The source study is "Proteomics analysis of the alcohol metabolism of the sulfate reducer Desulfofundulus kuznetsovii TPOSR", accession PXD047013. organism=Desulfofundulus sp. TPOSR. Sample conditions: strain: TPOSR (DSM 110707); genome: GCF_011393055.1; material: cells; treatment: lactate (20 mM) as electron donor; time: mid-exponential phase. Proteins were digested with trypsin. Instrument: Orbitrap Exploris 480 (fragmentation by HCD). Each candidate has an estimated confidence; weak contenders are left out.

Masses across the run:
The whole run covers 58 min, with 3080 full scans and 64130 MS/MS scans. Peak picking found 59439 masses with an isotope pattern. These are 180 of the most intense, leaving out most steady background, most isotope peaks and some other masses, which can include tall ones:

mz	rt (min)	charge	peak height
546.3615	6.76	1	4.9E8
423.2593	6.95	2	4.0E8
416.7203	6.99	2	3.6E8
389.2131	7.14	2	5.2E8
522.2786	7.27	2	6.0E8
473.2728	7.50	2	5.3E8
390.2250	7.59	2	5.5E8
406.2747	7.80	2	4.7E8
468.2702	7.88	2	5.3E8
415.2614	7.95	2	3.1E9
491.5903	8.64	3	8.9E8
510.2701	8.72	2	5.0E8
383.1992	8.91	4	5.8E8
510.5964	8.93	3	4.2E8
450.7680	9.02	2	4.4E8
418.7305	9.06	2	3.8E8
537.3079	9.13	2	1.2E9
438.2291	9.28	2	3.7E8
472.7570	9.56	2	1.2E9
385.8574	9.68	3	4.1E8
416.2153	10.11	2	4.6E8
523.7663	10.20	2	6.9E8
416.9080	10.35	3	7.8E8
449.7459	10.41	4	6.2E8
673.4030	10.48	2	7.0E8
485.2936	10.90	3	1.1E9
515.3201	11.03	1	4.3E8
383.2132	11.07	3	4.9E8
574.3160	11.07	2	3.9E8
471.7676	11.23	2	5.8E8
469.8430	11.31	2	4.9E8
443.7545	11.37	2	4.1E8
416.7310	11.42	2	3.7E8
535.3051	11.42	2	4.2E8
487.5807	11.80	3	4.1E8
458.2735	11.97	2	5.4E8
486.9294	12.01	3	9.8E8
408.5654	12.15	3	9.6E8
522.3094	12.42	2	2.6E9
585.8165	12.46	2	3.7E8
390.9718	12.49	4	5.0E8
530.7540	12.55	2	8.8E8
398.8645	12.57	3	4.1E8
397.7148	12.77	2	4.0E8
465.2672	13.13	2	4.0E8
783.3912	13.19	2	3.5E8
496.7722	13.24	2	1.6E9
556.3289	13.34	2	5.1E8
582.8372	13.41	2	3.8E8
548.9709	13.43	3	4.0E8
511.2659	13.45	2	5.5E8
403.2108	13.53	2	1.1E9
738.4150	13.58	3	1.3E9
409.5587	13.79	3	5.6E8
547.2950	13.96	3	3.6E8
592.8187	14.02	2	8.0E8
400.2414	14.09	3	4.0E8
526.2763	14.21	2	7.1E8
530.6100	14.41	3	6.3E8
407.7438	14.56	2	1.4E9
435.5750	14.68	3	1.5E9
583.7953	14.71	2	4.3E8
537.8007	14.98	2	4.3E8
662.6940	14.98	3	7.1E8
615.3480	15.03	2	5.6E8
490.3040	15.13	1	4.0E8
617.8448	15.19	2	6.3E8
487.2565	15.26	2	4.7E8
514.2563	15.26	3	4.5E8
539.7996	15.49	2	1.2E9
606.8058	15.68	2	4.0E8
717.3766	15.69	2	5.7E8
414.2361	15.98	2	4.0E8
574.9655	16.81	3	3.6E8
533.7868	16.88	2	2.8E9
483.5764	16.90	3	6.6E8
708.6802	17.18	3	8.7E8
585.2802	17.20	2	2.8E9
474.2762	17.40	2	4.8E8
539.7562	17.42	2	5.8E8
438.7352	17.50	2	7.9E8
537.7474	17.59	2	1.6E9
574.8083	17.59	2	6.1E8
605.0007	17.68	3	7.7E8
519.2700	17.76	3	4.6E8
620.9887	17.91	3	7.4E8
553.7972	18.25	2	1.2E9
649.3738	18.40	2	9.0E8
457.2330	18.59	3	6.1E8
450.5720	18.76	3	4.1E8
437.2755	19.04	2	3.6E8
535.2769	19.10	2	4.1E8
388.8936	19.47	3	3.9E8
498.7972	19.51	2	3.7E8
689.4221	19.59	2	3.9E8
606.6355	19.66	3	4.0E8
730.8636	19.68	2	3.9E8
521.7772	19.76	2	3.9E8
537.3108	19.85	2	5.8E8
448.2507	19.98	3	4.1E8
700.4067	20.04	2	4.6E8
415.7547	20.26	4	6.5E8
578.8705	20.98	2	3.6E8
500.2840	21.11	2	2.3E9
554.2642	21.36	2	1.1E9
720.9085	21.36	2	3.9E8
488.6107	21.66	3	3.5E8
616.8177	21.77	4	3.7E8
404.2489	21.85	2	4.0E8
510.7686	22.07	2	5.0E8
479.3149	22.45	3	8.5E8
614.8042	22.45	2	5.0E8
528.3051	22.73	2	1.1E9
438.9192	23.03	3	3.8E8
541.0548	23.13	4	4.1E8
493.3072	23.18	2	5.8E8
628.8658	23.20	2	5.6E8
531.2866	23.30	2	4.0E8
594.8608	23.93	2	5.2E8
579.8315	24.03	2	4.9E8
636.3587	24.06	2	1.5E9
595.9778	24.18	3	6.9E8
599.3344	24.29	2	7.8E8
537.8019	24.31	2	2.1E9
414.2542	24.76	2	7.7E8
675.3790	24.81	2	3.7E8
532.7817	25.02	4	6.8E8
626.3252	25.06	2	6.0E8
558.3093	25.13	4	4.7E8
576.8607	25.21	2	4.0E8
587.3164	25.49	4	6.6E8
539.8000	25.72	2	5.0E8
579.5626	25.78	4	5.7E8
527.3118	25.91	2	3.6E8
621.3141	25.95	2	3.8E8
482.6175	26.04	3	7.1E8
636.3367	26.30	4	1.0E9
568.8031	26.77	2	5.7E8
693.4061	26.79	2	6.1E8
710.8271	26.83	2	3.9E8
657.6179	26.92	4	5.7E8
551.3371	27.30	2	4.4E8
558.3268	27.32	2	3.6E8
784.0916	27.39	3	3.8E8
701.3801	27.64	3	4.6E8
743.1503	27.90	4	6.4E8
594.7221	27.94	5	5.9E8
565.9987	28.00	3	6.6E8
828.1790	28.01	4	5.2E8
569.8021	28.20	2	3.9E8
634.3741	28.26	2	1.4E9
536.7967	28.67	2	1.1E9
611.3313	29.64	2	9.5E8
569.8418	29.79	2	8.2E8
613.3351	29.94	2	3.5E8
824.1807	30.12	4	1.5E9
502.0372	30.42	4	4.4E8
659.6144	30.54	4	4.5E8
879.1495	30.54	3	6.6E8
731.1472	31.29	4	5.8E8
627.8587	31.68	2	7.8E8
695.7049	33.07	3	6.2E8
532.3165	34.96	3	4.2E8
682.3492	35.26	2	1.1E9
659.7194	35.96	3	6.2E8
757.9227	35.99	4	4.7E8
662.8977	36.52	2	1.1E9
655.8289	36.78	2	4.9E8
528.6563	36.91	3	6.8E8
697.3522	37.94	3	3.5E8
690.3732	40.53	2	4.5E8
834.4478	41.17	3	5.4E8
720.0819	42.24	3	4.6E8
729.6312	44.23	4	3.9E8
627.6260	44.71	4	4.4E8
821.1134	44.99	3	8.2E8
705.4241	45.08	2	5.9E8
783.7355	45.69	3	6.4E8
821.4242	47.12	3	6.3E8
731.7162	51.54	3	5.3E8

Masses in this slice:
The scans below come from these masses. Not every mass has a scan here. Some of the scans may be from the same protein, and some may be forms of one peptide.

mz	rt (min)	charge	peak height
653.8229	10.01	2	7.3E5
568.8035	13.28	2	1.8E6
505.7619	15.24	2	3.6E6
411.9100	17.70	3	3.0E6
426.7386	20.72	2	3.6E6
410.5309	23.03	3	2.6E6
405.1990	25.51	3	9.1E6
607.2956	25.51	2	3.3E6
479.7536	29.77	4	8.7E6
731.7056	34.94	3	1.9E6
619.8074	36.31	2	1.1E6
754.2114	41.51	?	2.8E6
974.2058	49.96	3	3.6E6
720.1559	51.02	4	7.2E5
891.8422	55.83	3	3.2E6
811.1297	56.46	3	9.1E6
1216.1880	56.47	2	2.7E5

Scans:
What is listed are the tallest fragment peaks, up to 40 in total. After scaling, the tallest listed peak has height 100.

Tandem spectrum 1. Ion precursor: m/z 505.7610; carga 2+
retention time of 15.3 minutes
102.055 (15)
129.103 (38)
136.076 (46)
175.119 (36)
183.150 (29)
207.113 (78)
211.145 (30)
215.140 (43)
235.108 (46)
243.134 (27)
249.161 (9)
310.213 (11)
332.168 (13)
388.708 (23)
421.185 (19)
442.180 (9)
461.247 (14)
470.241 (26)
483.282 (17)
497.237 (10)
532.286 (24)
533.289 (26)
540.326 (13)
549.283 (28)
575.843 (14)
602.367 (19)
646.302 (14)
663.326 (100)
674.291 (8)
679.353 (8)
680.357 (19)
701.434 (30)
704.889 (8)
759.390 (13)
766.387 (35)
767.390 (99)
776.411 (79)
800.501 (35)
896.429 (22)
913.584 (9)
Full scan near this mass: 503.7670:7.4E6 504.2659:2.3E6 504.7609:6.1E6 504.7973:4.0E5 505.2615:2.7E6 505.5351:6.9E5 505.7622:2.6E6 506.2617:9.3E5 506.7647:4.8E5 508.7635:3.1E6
Peak assignments:
- y1 +R, 175.119
- y3 +MD, 421.185
- y4 +K, 549.283
- y5 +N, 663.326
- y5 2+, 332.168
- y6 +I, 776.411
- y6 2+, 388.708
- y7 2+ +Y, 470.241
- b2 +AY, 235.108
- y5-NH3, 646.302
- y6-NH3, 759.390
- a2, 207.113
- imm(Y), 136.076
Top hit: AYINKMDR (99%)

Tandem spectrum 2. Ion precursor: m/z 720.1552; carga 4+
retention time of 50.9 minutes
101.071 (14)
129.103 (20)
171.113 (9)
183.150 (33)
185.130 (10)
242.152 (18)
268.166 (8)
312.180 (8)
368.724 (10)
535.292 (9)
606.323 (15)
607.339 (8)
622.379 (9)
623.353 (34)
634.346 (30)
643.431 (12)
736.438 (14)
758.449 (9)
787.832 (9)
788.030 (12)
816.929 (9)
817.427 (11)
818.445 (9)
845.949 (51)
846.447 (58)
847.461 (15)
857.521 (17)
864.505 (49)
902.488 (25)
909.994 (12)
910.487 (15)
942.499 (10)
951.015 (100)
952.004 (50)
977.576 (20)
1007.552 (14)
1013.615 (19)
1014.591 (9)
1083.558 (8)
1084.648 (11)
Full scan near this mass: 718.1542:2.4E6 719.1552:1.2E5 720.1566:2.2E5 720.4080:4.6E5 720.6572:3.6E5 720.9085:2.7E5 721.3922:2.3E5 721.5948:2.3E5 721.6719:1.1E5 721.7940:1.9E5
Peak assignments:
- y5, 643.431
- y6 +D, 758.449
- y7 +V, 857.521
- y9 +GV, 1013.615
- y10 +A, 1084.648
- y15 2+, 817.427
- y16 2+ +G, 845.949
- y17 2+ +I, 902.488
- y18 2+ +P, 951.015
- y18 3+, 634.346
- y19 2+ +L, 1007.552
- b2 +LG, 171.113
- b3 +A, 242.152
- b7, 623.353
- b8 +I, 736.438
- b9 +Q, 864.505
- b10 +L, 977.576
- y1-H2O, 129.103
- y18-NH3 2+, 942.499
- b6-NH3, 535.292
- b7-NH3, 606.323
- b9-NH3, 847.461
- AI internal, 185.130
- PVA internal, 268.166
- imm(Q), 101.071
- y16 2+ M+1, 846.447
Top hit: LGANPVAIQLPIGAEDSFAGVVDLIRNK (99%)

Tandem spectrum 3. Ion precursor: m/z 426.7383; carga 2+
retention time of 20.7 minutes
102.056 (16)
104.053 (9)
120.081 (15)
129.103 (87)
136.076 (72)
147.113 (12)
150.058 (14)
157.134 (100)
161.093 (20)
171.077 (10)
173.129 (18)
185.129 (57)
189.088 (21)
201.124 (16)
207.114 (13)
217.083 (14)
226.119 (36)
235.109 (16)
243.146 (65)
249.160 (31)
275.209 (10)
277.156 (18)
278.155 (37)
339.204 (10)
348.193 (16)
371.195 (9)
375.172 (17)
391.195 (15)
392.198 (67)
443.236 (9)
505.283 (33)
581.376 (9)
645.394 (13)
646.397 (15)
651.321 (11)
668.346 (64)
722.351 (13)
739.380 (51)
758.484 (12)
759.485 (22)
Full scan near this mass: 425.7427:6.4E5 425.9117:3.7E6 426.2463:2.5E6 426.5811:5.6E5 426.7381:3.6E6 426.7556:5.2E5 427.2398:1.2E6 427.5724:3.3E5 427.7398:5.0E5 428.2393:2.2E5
Peak assignments:
- y1 +M, 150.058
- y2 +K, 278.155
- y3 +N, 392.198
- y4 +I, 505.283
- y5 +Y, 668.346
- y6 +A, 739.380
- b2 +IA, 185.129
- b3 +Y, 348.193
- y3-NH3, 375.172
- y5-NH3, 651.321
- y6-NH3, 722.351
- a2, 157.134
- AY-CO internal, 207.114
- AY internal, 235.109
- NK internal, 243.146
- YI-CO internal, 249.160
- YI internal, 277.156
- imm(M), 104.053
- imm(Y), 136.076
Top hit: IAYINKM (99%)

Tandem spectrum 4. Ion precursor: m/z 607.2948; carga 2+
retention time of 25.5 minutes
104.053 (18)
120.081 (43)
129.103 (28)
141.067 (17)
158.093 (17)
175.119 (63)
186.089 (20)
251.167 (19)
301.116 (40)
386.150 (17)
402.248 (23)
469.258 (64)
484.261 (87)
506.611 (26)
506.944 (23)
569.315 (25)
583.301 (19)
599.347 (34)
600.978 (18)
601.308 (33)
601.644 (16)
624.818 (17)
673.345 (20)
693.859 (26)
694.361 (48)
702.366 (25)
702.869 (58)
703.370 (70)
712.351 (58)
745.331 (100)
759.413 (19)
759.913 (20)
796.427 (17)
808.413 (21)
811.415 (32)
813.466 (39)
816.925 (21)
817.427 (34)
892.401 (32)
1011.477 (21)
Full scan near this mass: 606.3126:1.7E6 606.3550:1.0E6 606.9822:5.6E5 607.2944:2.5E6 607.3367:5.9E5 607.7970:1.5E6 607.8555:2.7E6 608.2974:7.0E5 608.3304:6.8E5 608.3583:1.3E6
Peak assignments:
- y1 +R, 175.119
- y3 +FF, 469.258
- y6 +GAD, 712.351
- y7 +V, 811.415
- y8 2+ +R, 484.261
- b7, 745.331
- b8 +F, 892.401
- y1-NH3, 158.093
- b3-NH3, 386.150
- imm(M), 104.053
- imm(F), 120.081
Top hit: MDRVGADFFR (99%)

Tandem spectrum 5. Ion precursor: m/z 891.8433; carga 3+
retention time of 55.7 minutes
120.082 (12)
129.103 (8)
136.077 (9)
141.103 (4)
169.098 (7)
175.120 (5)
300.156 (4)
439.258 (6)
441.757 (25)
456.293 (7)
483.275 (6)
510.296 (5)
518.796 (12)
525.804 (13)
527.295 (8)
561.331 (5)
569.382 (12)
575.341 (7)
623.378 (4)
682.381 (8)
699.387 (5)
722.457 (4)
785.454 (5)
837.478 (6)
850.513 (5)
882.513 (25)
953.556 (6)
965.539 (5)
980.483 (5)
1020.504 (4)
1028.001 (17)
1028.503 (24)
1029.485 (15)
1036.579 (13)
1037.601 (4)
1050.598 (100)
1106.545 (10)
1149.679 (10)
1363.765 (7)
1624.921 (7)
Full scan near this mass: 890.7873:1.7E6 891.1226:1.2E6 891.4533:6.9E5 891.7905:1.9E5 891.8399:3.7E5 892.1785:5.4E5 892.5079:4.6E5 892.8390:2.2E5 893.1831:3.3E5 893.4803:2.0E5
Peak assignments:
- y1 +R, 175.120
- y4 +PAI, 456.293
- y5 +I, 569.382
- y7 +TD, 785.454
- y8 +P, 882.513
- y8 2+, 441.757
- y9 +A, 953.556
- y10 +P, 1050.598
- y10 2+, 525.804
- b5, 527.295
- b8 +PLL, 850.513
- b9 +D, 965.539
- b9 2+, 483.275
- b10 +A, 1036.579
- b10 2+, 518.796
- b11 +I, 1149.679
- b11 2+, 575.341
- b13 +VD, 1363.765
- b13 2+, 682.381
- y4-NH3, 439.258
- PA-CO internal, 141.103
- PA internal, 169.098
- LDA internal, 300.156
- PLLDA internal, 510.296
- PLLDAI internal, 623.378
- imm(F), 120.082
Top hit: NKGVQPLLDAIVDFLPAPTDIPAIR (99%)

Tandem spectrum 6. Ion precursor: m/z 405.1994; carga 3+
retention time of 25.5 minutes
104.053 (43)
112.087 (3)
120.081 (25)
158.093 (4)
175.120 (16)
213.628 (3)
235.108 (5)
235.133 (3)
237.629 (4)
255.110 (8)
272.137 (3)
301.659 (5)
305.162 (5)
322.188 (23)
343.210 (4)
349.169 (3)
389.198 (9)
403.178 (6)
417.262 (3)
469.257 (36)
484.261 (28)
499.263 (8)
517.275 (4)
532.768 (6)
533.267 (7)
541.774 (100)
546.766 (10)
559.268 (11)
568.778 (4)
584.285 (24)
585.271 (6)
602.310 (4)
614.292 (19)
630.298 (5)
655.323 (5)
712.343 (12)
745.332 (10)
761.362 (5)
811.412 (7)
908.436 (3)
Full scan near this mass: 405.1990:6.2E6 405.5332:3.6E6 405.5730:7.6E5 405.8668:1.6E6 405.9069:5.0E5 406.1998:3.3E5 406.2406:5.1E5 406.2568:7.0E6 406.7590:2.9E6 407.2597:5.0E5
The same neutral mass as scan 4, at another charge and at about the same time. Recurring here: that scan's b7, y1, y3, y6, y7 and y8 2+.
Peak assignments:
- y1 +R, 175.120
- y2 +F, 322.188
- y3 +F, 469.257
- y3 2+, 235.133
- y4 +D, 584.285
- y5 +A, 655.323
- y6 +G, 712.343
- y7 +V, 811.412
- y8 2+ +R, 484.261
- y9 2+ +D, 541.774
- b3 +MDR, 403.178
- b5 +VG, 559.268
- b7 +AD, 745.332
- y1-NH3, 158.093
- y2-NH3, 305.162
- y9-H2O 2+, 532.768
- y9-NH3 2+, 533.267
- DR internal, 272.137
- imm(M), 104.053
- imm(R-NH3), 112.087
- imm(F), 120.081
Top hit: MDRVGADFFR (99%)

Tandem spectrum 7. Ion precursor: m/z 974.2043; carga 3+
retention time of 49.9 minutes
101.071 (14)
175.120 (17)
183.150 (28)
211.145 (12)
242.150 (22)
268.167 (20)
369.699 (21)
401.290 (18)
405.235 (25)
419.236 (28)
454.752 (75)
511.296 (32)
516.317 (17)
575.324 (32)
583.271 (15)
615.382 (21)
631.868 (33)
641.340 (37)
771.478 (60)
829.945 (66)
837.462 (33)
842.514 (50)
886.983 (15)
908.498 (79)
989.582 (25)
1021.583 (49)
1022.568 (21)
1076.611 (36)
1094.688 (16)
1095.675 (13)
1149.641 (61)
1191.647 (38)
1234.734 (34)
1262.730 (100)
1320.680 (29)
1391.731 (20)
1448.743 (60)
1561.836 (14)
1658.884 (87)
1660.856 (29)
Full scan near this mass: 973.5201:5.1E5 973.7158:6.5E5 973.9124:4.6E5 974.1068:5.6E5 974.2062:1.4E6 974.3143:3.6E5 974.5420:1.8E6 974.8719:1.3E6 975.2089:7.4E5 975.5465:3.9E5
Peak assignments:
- y1 +R, 175.120
- y3 +LI, 401.290
- y4 +D, 516.317
- y5 +V, 615.382
- y7 +GV, 771.478
- y8 +A, 842.514
- y9 +F, 989.582
- y10 +S, 1076.611
- y11 +D, 1191.647
- y12 +E, 1320.680
- y13 +A, 1391.731
- y14 +G, 1448.743
- y15 +I, 1561.836
- y16 +P, 1658.884
- y16 2+, 829.945
- b6, 641.340
- b7 2+ +P, 369.699
- b8 +V, 837.462
- b8 2+, 419.236
- b9 +A, 908.498
- b9 2+, 454.752
- b10 +I, 1021.583
- b10 2+, 511.296
- b11 +Q, 1149.641
- b11 2+, 575.324
- b12 +L, 1262.730
- b12 2+, 631.868
- a12, 1234.734
- LP-CO internal, 183.150
- LP internal, 211.145
- IQ internal, 242.150
- PVA internal, 268.167
- PIGAED internal, 583.271
- imm(Q), 101.071
Top hit: ERLGANPVAIQLPIGAEDSFAGVVDLIR (98%)

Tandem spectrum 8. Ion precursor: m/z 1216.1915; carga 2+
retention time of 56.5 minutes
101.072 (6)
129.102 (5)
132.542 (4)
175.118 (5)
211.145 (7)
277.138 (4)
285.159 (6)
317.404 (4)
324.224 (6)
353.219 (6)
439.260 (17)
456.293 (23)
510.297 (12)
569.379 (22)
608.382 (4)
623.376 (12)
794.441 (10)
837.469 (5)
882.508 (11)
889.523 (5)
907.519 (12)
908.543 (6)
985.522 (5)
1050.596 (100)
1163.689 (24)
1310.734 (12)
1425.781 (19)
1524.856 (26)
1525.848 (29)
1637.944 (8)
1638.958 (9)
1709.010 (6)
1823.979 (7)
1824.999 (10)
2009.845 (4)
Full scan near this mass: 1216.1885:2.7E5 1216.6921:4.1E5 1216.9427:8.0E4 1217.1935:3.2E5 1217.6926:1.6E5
Relative to scan 5, this peptide measures about 242.14 Da lighter. Recurring here: that scan's y1, y4, y5, y8 and y10. Moved by the same mass: that scan's b5 to 285.159 (b3 here), b8 to 608.382 (b6 here), b10 to 794.441 (b8 here), b11 to 907.519 (b9 here).
Peak assignments:
- y1 +R, 175.118
- y4 +PAI, 456.293
- y5 +I, 569.379
- y8 +PTD, 882.508
- y10 +PA, 1050.596
- y11 +L, 1163.689
- y12 +F, 1310.734
- y13 +D, 1425.781
- y14 +V, 1524.856
- y15 +I, 1637.944
- y17 +DA, 1823.979
- b3 +GVQ, 285.159
- b6 +PLL, 608.382
- b8 +DA, 794.441
- b9 +I, 907.519
- y4-NH3, 439.260
- b9-H2O, 889.523
- a2, 129.102
- PL internal, 211.145
- PLLDA internal, 510.297
- PLLDAI internal, 623.376
- imm(Q), 101.072
- y14 M+1, 1525.848
- y15 M+1, 1638.958
Top hit: GVQPLLDAIVDFLPAPTDIPAIR (99%)

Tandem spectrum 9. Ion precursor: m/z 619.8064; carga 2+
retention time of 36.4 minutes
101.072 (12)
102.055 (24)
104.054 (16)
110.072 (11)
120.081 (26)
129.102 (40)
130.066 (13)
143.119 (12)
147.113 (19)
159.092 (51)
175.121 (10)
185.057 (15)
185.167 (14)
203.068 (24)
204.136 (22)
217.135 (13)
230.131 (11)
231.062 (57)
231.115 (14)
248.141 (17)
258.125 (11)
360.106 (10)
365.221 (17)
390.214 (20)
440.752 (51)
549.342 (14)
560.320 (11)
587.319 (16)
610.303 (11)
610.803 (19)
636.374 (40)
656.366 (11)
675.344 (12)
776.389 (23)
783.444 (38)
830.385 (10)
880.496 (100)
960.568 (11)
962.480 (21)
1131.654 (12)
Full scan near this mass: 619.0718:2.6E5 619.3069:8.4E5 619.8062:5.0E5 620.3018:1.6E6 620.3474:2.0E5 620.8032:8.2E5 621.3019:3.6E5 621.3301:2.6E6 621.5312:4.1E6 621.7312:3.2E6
Peak assignments:
- y1 +K, 147.113
- y3 +AF, 365.221
- y5 +AL, 549.342
- y6 +S, 636.374
- y7 +F, 783.444
- y8 +P, 880.496
- y8 2+, 440.752
- b2 +DD, 231.062
- y1-H2O, 129.102
- a2, 203.068
- precursor-H2O 2+, 610.803
- PFSALA internal, 587.319
- imm(Q), 101.072
- imm(F), 120.081
Top hit: DDQPFSALAFK (99%)

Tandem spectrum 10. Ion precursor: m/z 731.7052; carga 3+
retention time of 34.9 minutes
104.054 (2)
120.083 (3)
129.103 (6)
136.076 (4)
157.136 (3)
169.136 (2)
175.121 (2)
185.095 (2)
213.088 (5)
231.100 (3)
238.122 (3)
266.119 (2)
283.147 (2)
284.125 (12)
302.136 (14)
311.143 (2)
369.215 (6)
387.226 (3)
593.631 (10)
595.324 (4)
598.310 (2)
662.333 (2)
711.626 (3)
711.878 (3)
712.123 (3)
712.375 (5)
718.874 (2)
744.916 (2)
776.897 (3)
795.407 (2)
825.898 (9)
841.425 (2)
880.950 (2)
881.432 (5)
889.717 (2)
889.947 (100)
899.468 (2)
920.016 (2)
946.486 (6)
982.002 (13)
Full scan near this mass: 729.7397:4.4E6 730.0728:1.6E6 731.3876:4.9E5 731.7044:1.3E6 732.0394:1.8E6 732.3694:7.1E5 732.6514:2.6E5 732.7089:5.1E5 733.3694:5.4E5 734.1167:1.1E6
Peak assignments: none made
Top hit: unidentified

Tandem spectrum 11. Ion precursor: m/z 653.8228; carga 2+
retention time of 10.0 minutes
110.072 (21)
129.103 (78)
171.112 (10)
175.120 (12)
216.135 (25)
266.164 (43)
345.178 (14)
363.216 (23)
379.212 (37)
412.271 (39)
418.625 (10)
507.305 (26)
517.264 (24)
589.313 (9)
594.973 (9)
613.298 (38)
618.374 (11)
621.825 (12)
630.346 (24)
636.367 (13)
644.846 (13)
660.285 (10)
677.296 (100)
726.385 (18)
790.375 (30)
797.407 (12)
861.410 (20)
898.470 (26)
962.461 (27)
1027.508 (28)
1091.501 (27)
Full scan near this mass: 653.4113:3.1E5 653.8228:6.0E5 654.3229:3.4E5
Peak assignments:
- y1 +R, 175.120
- y5, 677.296
- y6 +I, 790.375
- y7 +A, 861.410
- y8 +T, 962.461
- y9 +E, 1091.501
- b2 +SK, 216.135
- b3 +E, 345.178
- b5 +TA, 517.264
- b6 +I, 630.346
- y5-CH4SO, 613.298
- y8-CH4SO, 898.470
- y9-CH4SO, 1027.508
- precursor-CH4SO 2+, 621.825
Top hit: SKETAIPED[Methyl]M[Oxidation]R (60%); alternatively SKETAIPE[Methyl]DM[Oxidation]R (25%)
Localization is not certain.

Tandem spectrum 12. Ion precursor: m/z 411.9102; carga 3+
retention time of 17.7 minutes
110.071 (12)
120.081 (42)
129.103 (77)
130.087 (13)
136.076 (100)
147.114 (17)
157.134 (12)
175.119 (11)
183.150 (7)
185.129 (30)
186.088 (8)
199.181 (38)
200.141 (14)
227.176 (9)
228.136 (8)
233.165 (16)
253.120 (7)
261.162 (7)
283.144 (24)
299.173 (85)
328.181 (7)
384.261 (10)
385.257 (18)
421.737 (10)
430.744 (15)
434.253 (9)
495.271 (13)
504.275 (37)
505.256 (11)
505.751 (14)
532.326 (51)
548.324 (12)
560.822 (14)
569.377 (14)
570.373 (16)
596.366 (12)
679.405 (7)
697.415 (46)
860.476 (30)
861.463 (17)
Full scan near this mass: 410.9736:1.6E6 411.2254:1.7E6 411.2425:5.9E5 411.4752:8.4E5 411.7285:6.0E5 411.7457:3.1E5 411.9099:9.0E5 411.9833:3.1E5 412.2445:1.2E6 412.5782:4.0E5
Peak assignments:
- y1 +K, 147.114
- y5, 596.366
- y6 +T, 697.415
- y7 +Y, 860.476
- y7 2+, 430.744
- y8 2+ +F, 504.275
- y9 2+ +L, 560.822
- b2 +IL, 227.176
- y1-H2O, 129.103
- y1-NH3, 130.087
- y6-H2O, 679.405
- y7-H2O 2+, 421.737
- y8-H2O 2+, 495.271
- a2, 199.181
- LF-CO internal, 233.165
- LF internal, 261.162
- imm(H), 110.071
- imm(F), 120.081
- imm(Y), 136.076
Top hit: ILFYTGRVHK (99%)

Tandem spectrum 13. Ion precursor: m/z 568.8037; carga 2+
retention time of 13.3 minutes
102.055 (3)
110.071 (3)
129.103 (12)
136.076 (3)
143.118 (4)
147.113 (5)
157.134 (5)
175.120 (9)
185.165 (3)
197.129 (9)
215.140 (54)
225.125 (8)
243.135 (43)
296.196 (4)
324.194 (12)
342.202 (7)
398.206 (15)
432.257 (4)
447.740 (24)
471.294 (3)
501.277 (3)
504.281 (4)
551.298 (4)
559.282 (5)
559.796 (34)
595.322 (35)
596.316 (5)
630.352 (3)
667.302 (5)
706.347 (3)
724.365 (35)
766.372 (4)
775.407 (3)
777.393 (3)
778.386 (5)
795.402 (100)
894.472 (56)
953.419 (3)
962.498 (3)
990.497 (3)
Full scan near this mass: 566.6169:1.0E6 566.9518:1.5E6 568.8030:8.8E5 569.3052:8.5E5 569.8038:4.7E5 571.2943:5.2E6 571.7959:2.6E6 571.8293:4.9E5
Peak assignments:
- y1 +K, 147.113
- y3 +RE, 432.257
- y4 +Y, 595.322
- y5 +E, 724.365
- y6 +A, 795.402
- y6 2+, 398.206
- y7 +V, 894.472
- y7 2+, 447.740
- y8 2+ +L, 504.281
- b2 +EL, 243.135
- b3 +V, 342.202
- b8, 990.497
- y1-H2O, 129.103
- y6-H2O, 777.393
- b2-H2O, 225.125
- b3-H2O, 324.194
- a1, 102.055
- a2, 215.140
- a8, 962.498
- precursor-H2O 2+, 559.796
- imm(Y), 136.076
Top hit: ELVAEYREK (99%)

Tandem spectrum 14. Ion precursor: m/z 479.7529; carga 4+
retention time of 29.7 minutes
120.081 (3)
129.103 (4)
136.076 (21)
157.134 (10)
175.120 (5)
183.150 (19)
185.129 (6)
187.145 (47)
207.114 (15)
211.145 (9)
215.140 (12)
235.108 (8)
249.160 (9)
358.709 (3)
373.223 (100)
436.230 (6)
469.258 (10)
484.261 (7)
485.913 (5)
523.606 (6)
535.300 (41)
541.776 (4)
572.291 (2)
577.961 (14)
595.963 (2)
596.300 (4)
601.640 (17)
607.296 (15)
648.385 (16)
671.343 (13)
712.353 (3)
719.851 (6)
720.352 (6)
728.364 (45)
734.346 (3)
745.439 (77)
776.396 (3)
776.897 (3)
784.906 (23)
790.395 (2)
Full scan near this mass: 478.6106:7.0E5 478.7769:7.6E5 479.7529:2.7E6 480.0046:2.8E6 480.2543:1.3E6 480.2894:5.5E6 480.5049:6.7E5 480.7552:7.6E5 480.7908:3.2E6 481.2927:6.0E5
Relative to scan 6, this peptide measures about 702.41 Da heavier. Recurring here: scan 6's y1, y3, y8 2+ and y9 2+.
Peak assignments:
- y1 +R, 175.120
- y3 +FF, 469.258
- y8 2+, 484.261
- y9 2+ +D, 541.776
- y10 2+ +M, 607.296
- y11 2+ +K, 671.343
- y12 2+ +N, 728.364
- y12 3+, 485.913
- y13 2+ +I, 784.906
- y13 3+, 523.606
- y14 3+ +Y, 577.961
- y15 3+ +A, 601.640
- b2 +IA, 185.129
- y12-NH3 2+, 719.851
- y13-NH3 2+, 776.396
- a2, 157.134
- imm(F), 120.081
- imm(Y), 136.076
- y12-NH3 2+ M+1, 720.352
- y13-NH3 2+ M+1, 776.897
Top hit: IAYINKMDRVGADFFR (99%)

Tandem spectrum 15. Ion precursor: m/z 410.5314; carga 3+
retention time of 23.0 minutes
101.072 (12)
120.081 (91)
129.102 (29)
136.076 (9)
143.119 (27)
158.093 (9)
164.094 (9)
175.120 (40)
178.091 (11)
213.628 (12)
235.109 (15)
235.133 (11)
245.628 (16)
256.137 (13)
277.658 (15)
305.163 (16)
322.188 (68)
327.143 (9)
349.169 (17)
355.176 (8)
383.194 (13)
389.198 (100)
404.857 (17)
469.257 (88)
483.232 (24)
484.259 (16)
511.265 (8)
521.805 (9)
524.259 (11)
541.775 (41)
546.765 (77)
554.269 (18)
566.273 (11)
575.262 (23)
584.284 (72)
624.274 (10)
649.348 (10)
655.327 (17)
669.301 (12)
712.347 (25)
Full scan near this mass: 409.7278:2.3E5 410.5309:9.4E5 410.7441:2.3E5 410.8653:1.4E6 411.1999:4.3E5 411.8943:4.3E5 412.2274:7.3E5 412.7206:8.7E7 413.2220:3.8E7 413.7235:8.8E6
Relative to scan 6, this peptide measures about 16.00 Da heavier. Recurring here: scan 6's y2, y3, y3 2+, y4, y5, y6, y8 2+ and y9 2+. Shifted by that mass: that scan's b5 to 575.262.
Peak assignments:
- y1 +R, 175.120
- y2 +F, 322.188
- y3 +F, 469.257
- y3 2+, 235.133
- y4 +D, 584.284
- y5 +A, 655.327
- y6 +G, 712.347
- y8 2+ +RV, 484.259
- y9 2+ +D, 541.775
- b5, 575.262
- y1-NH3, 158.093
- y2-NH3, 305.163
- y4-H2O, 566.273
- b3-CH4SO, 355.176
- b5-CH4SO, 511.265
- precursor-CH4SO 3+, 389.198
- precursor-NH3 3+, 404.857
- imm(F), 120.081
Top hit: M[Oxidation]DRVGADFFR (99%)

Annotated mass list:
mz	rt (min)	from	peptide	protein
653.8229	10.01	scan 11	SKETAIPED[Methyl]M[Oxidation]R (site uncertain)	a variant or close relative of fusA
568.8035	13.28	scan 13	ELVAEYREK	a variant or close relative of fusA
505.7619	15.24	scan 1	AYINKMDR	fusA
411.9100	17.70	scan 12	ILFYTGRVHK	fusA
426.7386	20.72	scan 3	IAYINKM	fusA
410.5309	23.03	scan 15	M[Oxidation]DRVGADFFR	fusA
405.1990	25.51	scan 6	MDRVGADFFR	fusA
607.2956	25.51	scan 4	MDRVGADFFR	fusA
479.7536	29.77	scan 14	IAYINKMDRVGADFFR	fusA
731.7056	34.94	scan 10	no label	-
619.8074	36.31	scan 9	DDQPFSALAFK	a variant or close relative of fusA
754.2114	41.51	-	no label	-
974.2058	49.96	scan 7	ERLGANPVAIQLPIGAEDSFAGVVDLIR	fusA
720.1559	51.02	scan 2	LGANPVAIQLPIGAEDSFAGVVDLIRNK	fusA
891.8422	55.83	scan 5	NKGVQPLLDAIVDFLPAPTDIPAIR	fusA
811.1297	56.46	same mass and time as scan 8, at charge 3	GVQPLLDAIVDFLPAPTDIPAIR	fusA
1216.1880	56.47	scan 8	GVQPLLDAIVDFLPAPTDIPAIR	fusA

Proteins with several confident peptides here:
- Scans 1, 2, 3, 4, 5, 6, 7, 8, 9, 11, 12, 13, 14 and 15: 12 peptides of Elongation factor G (fusA, A0A1M6LYS9, Desulfofundulus thermosubterraneus) or of its close relatives.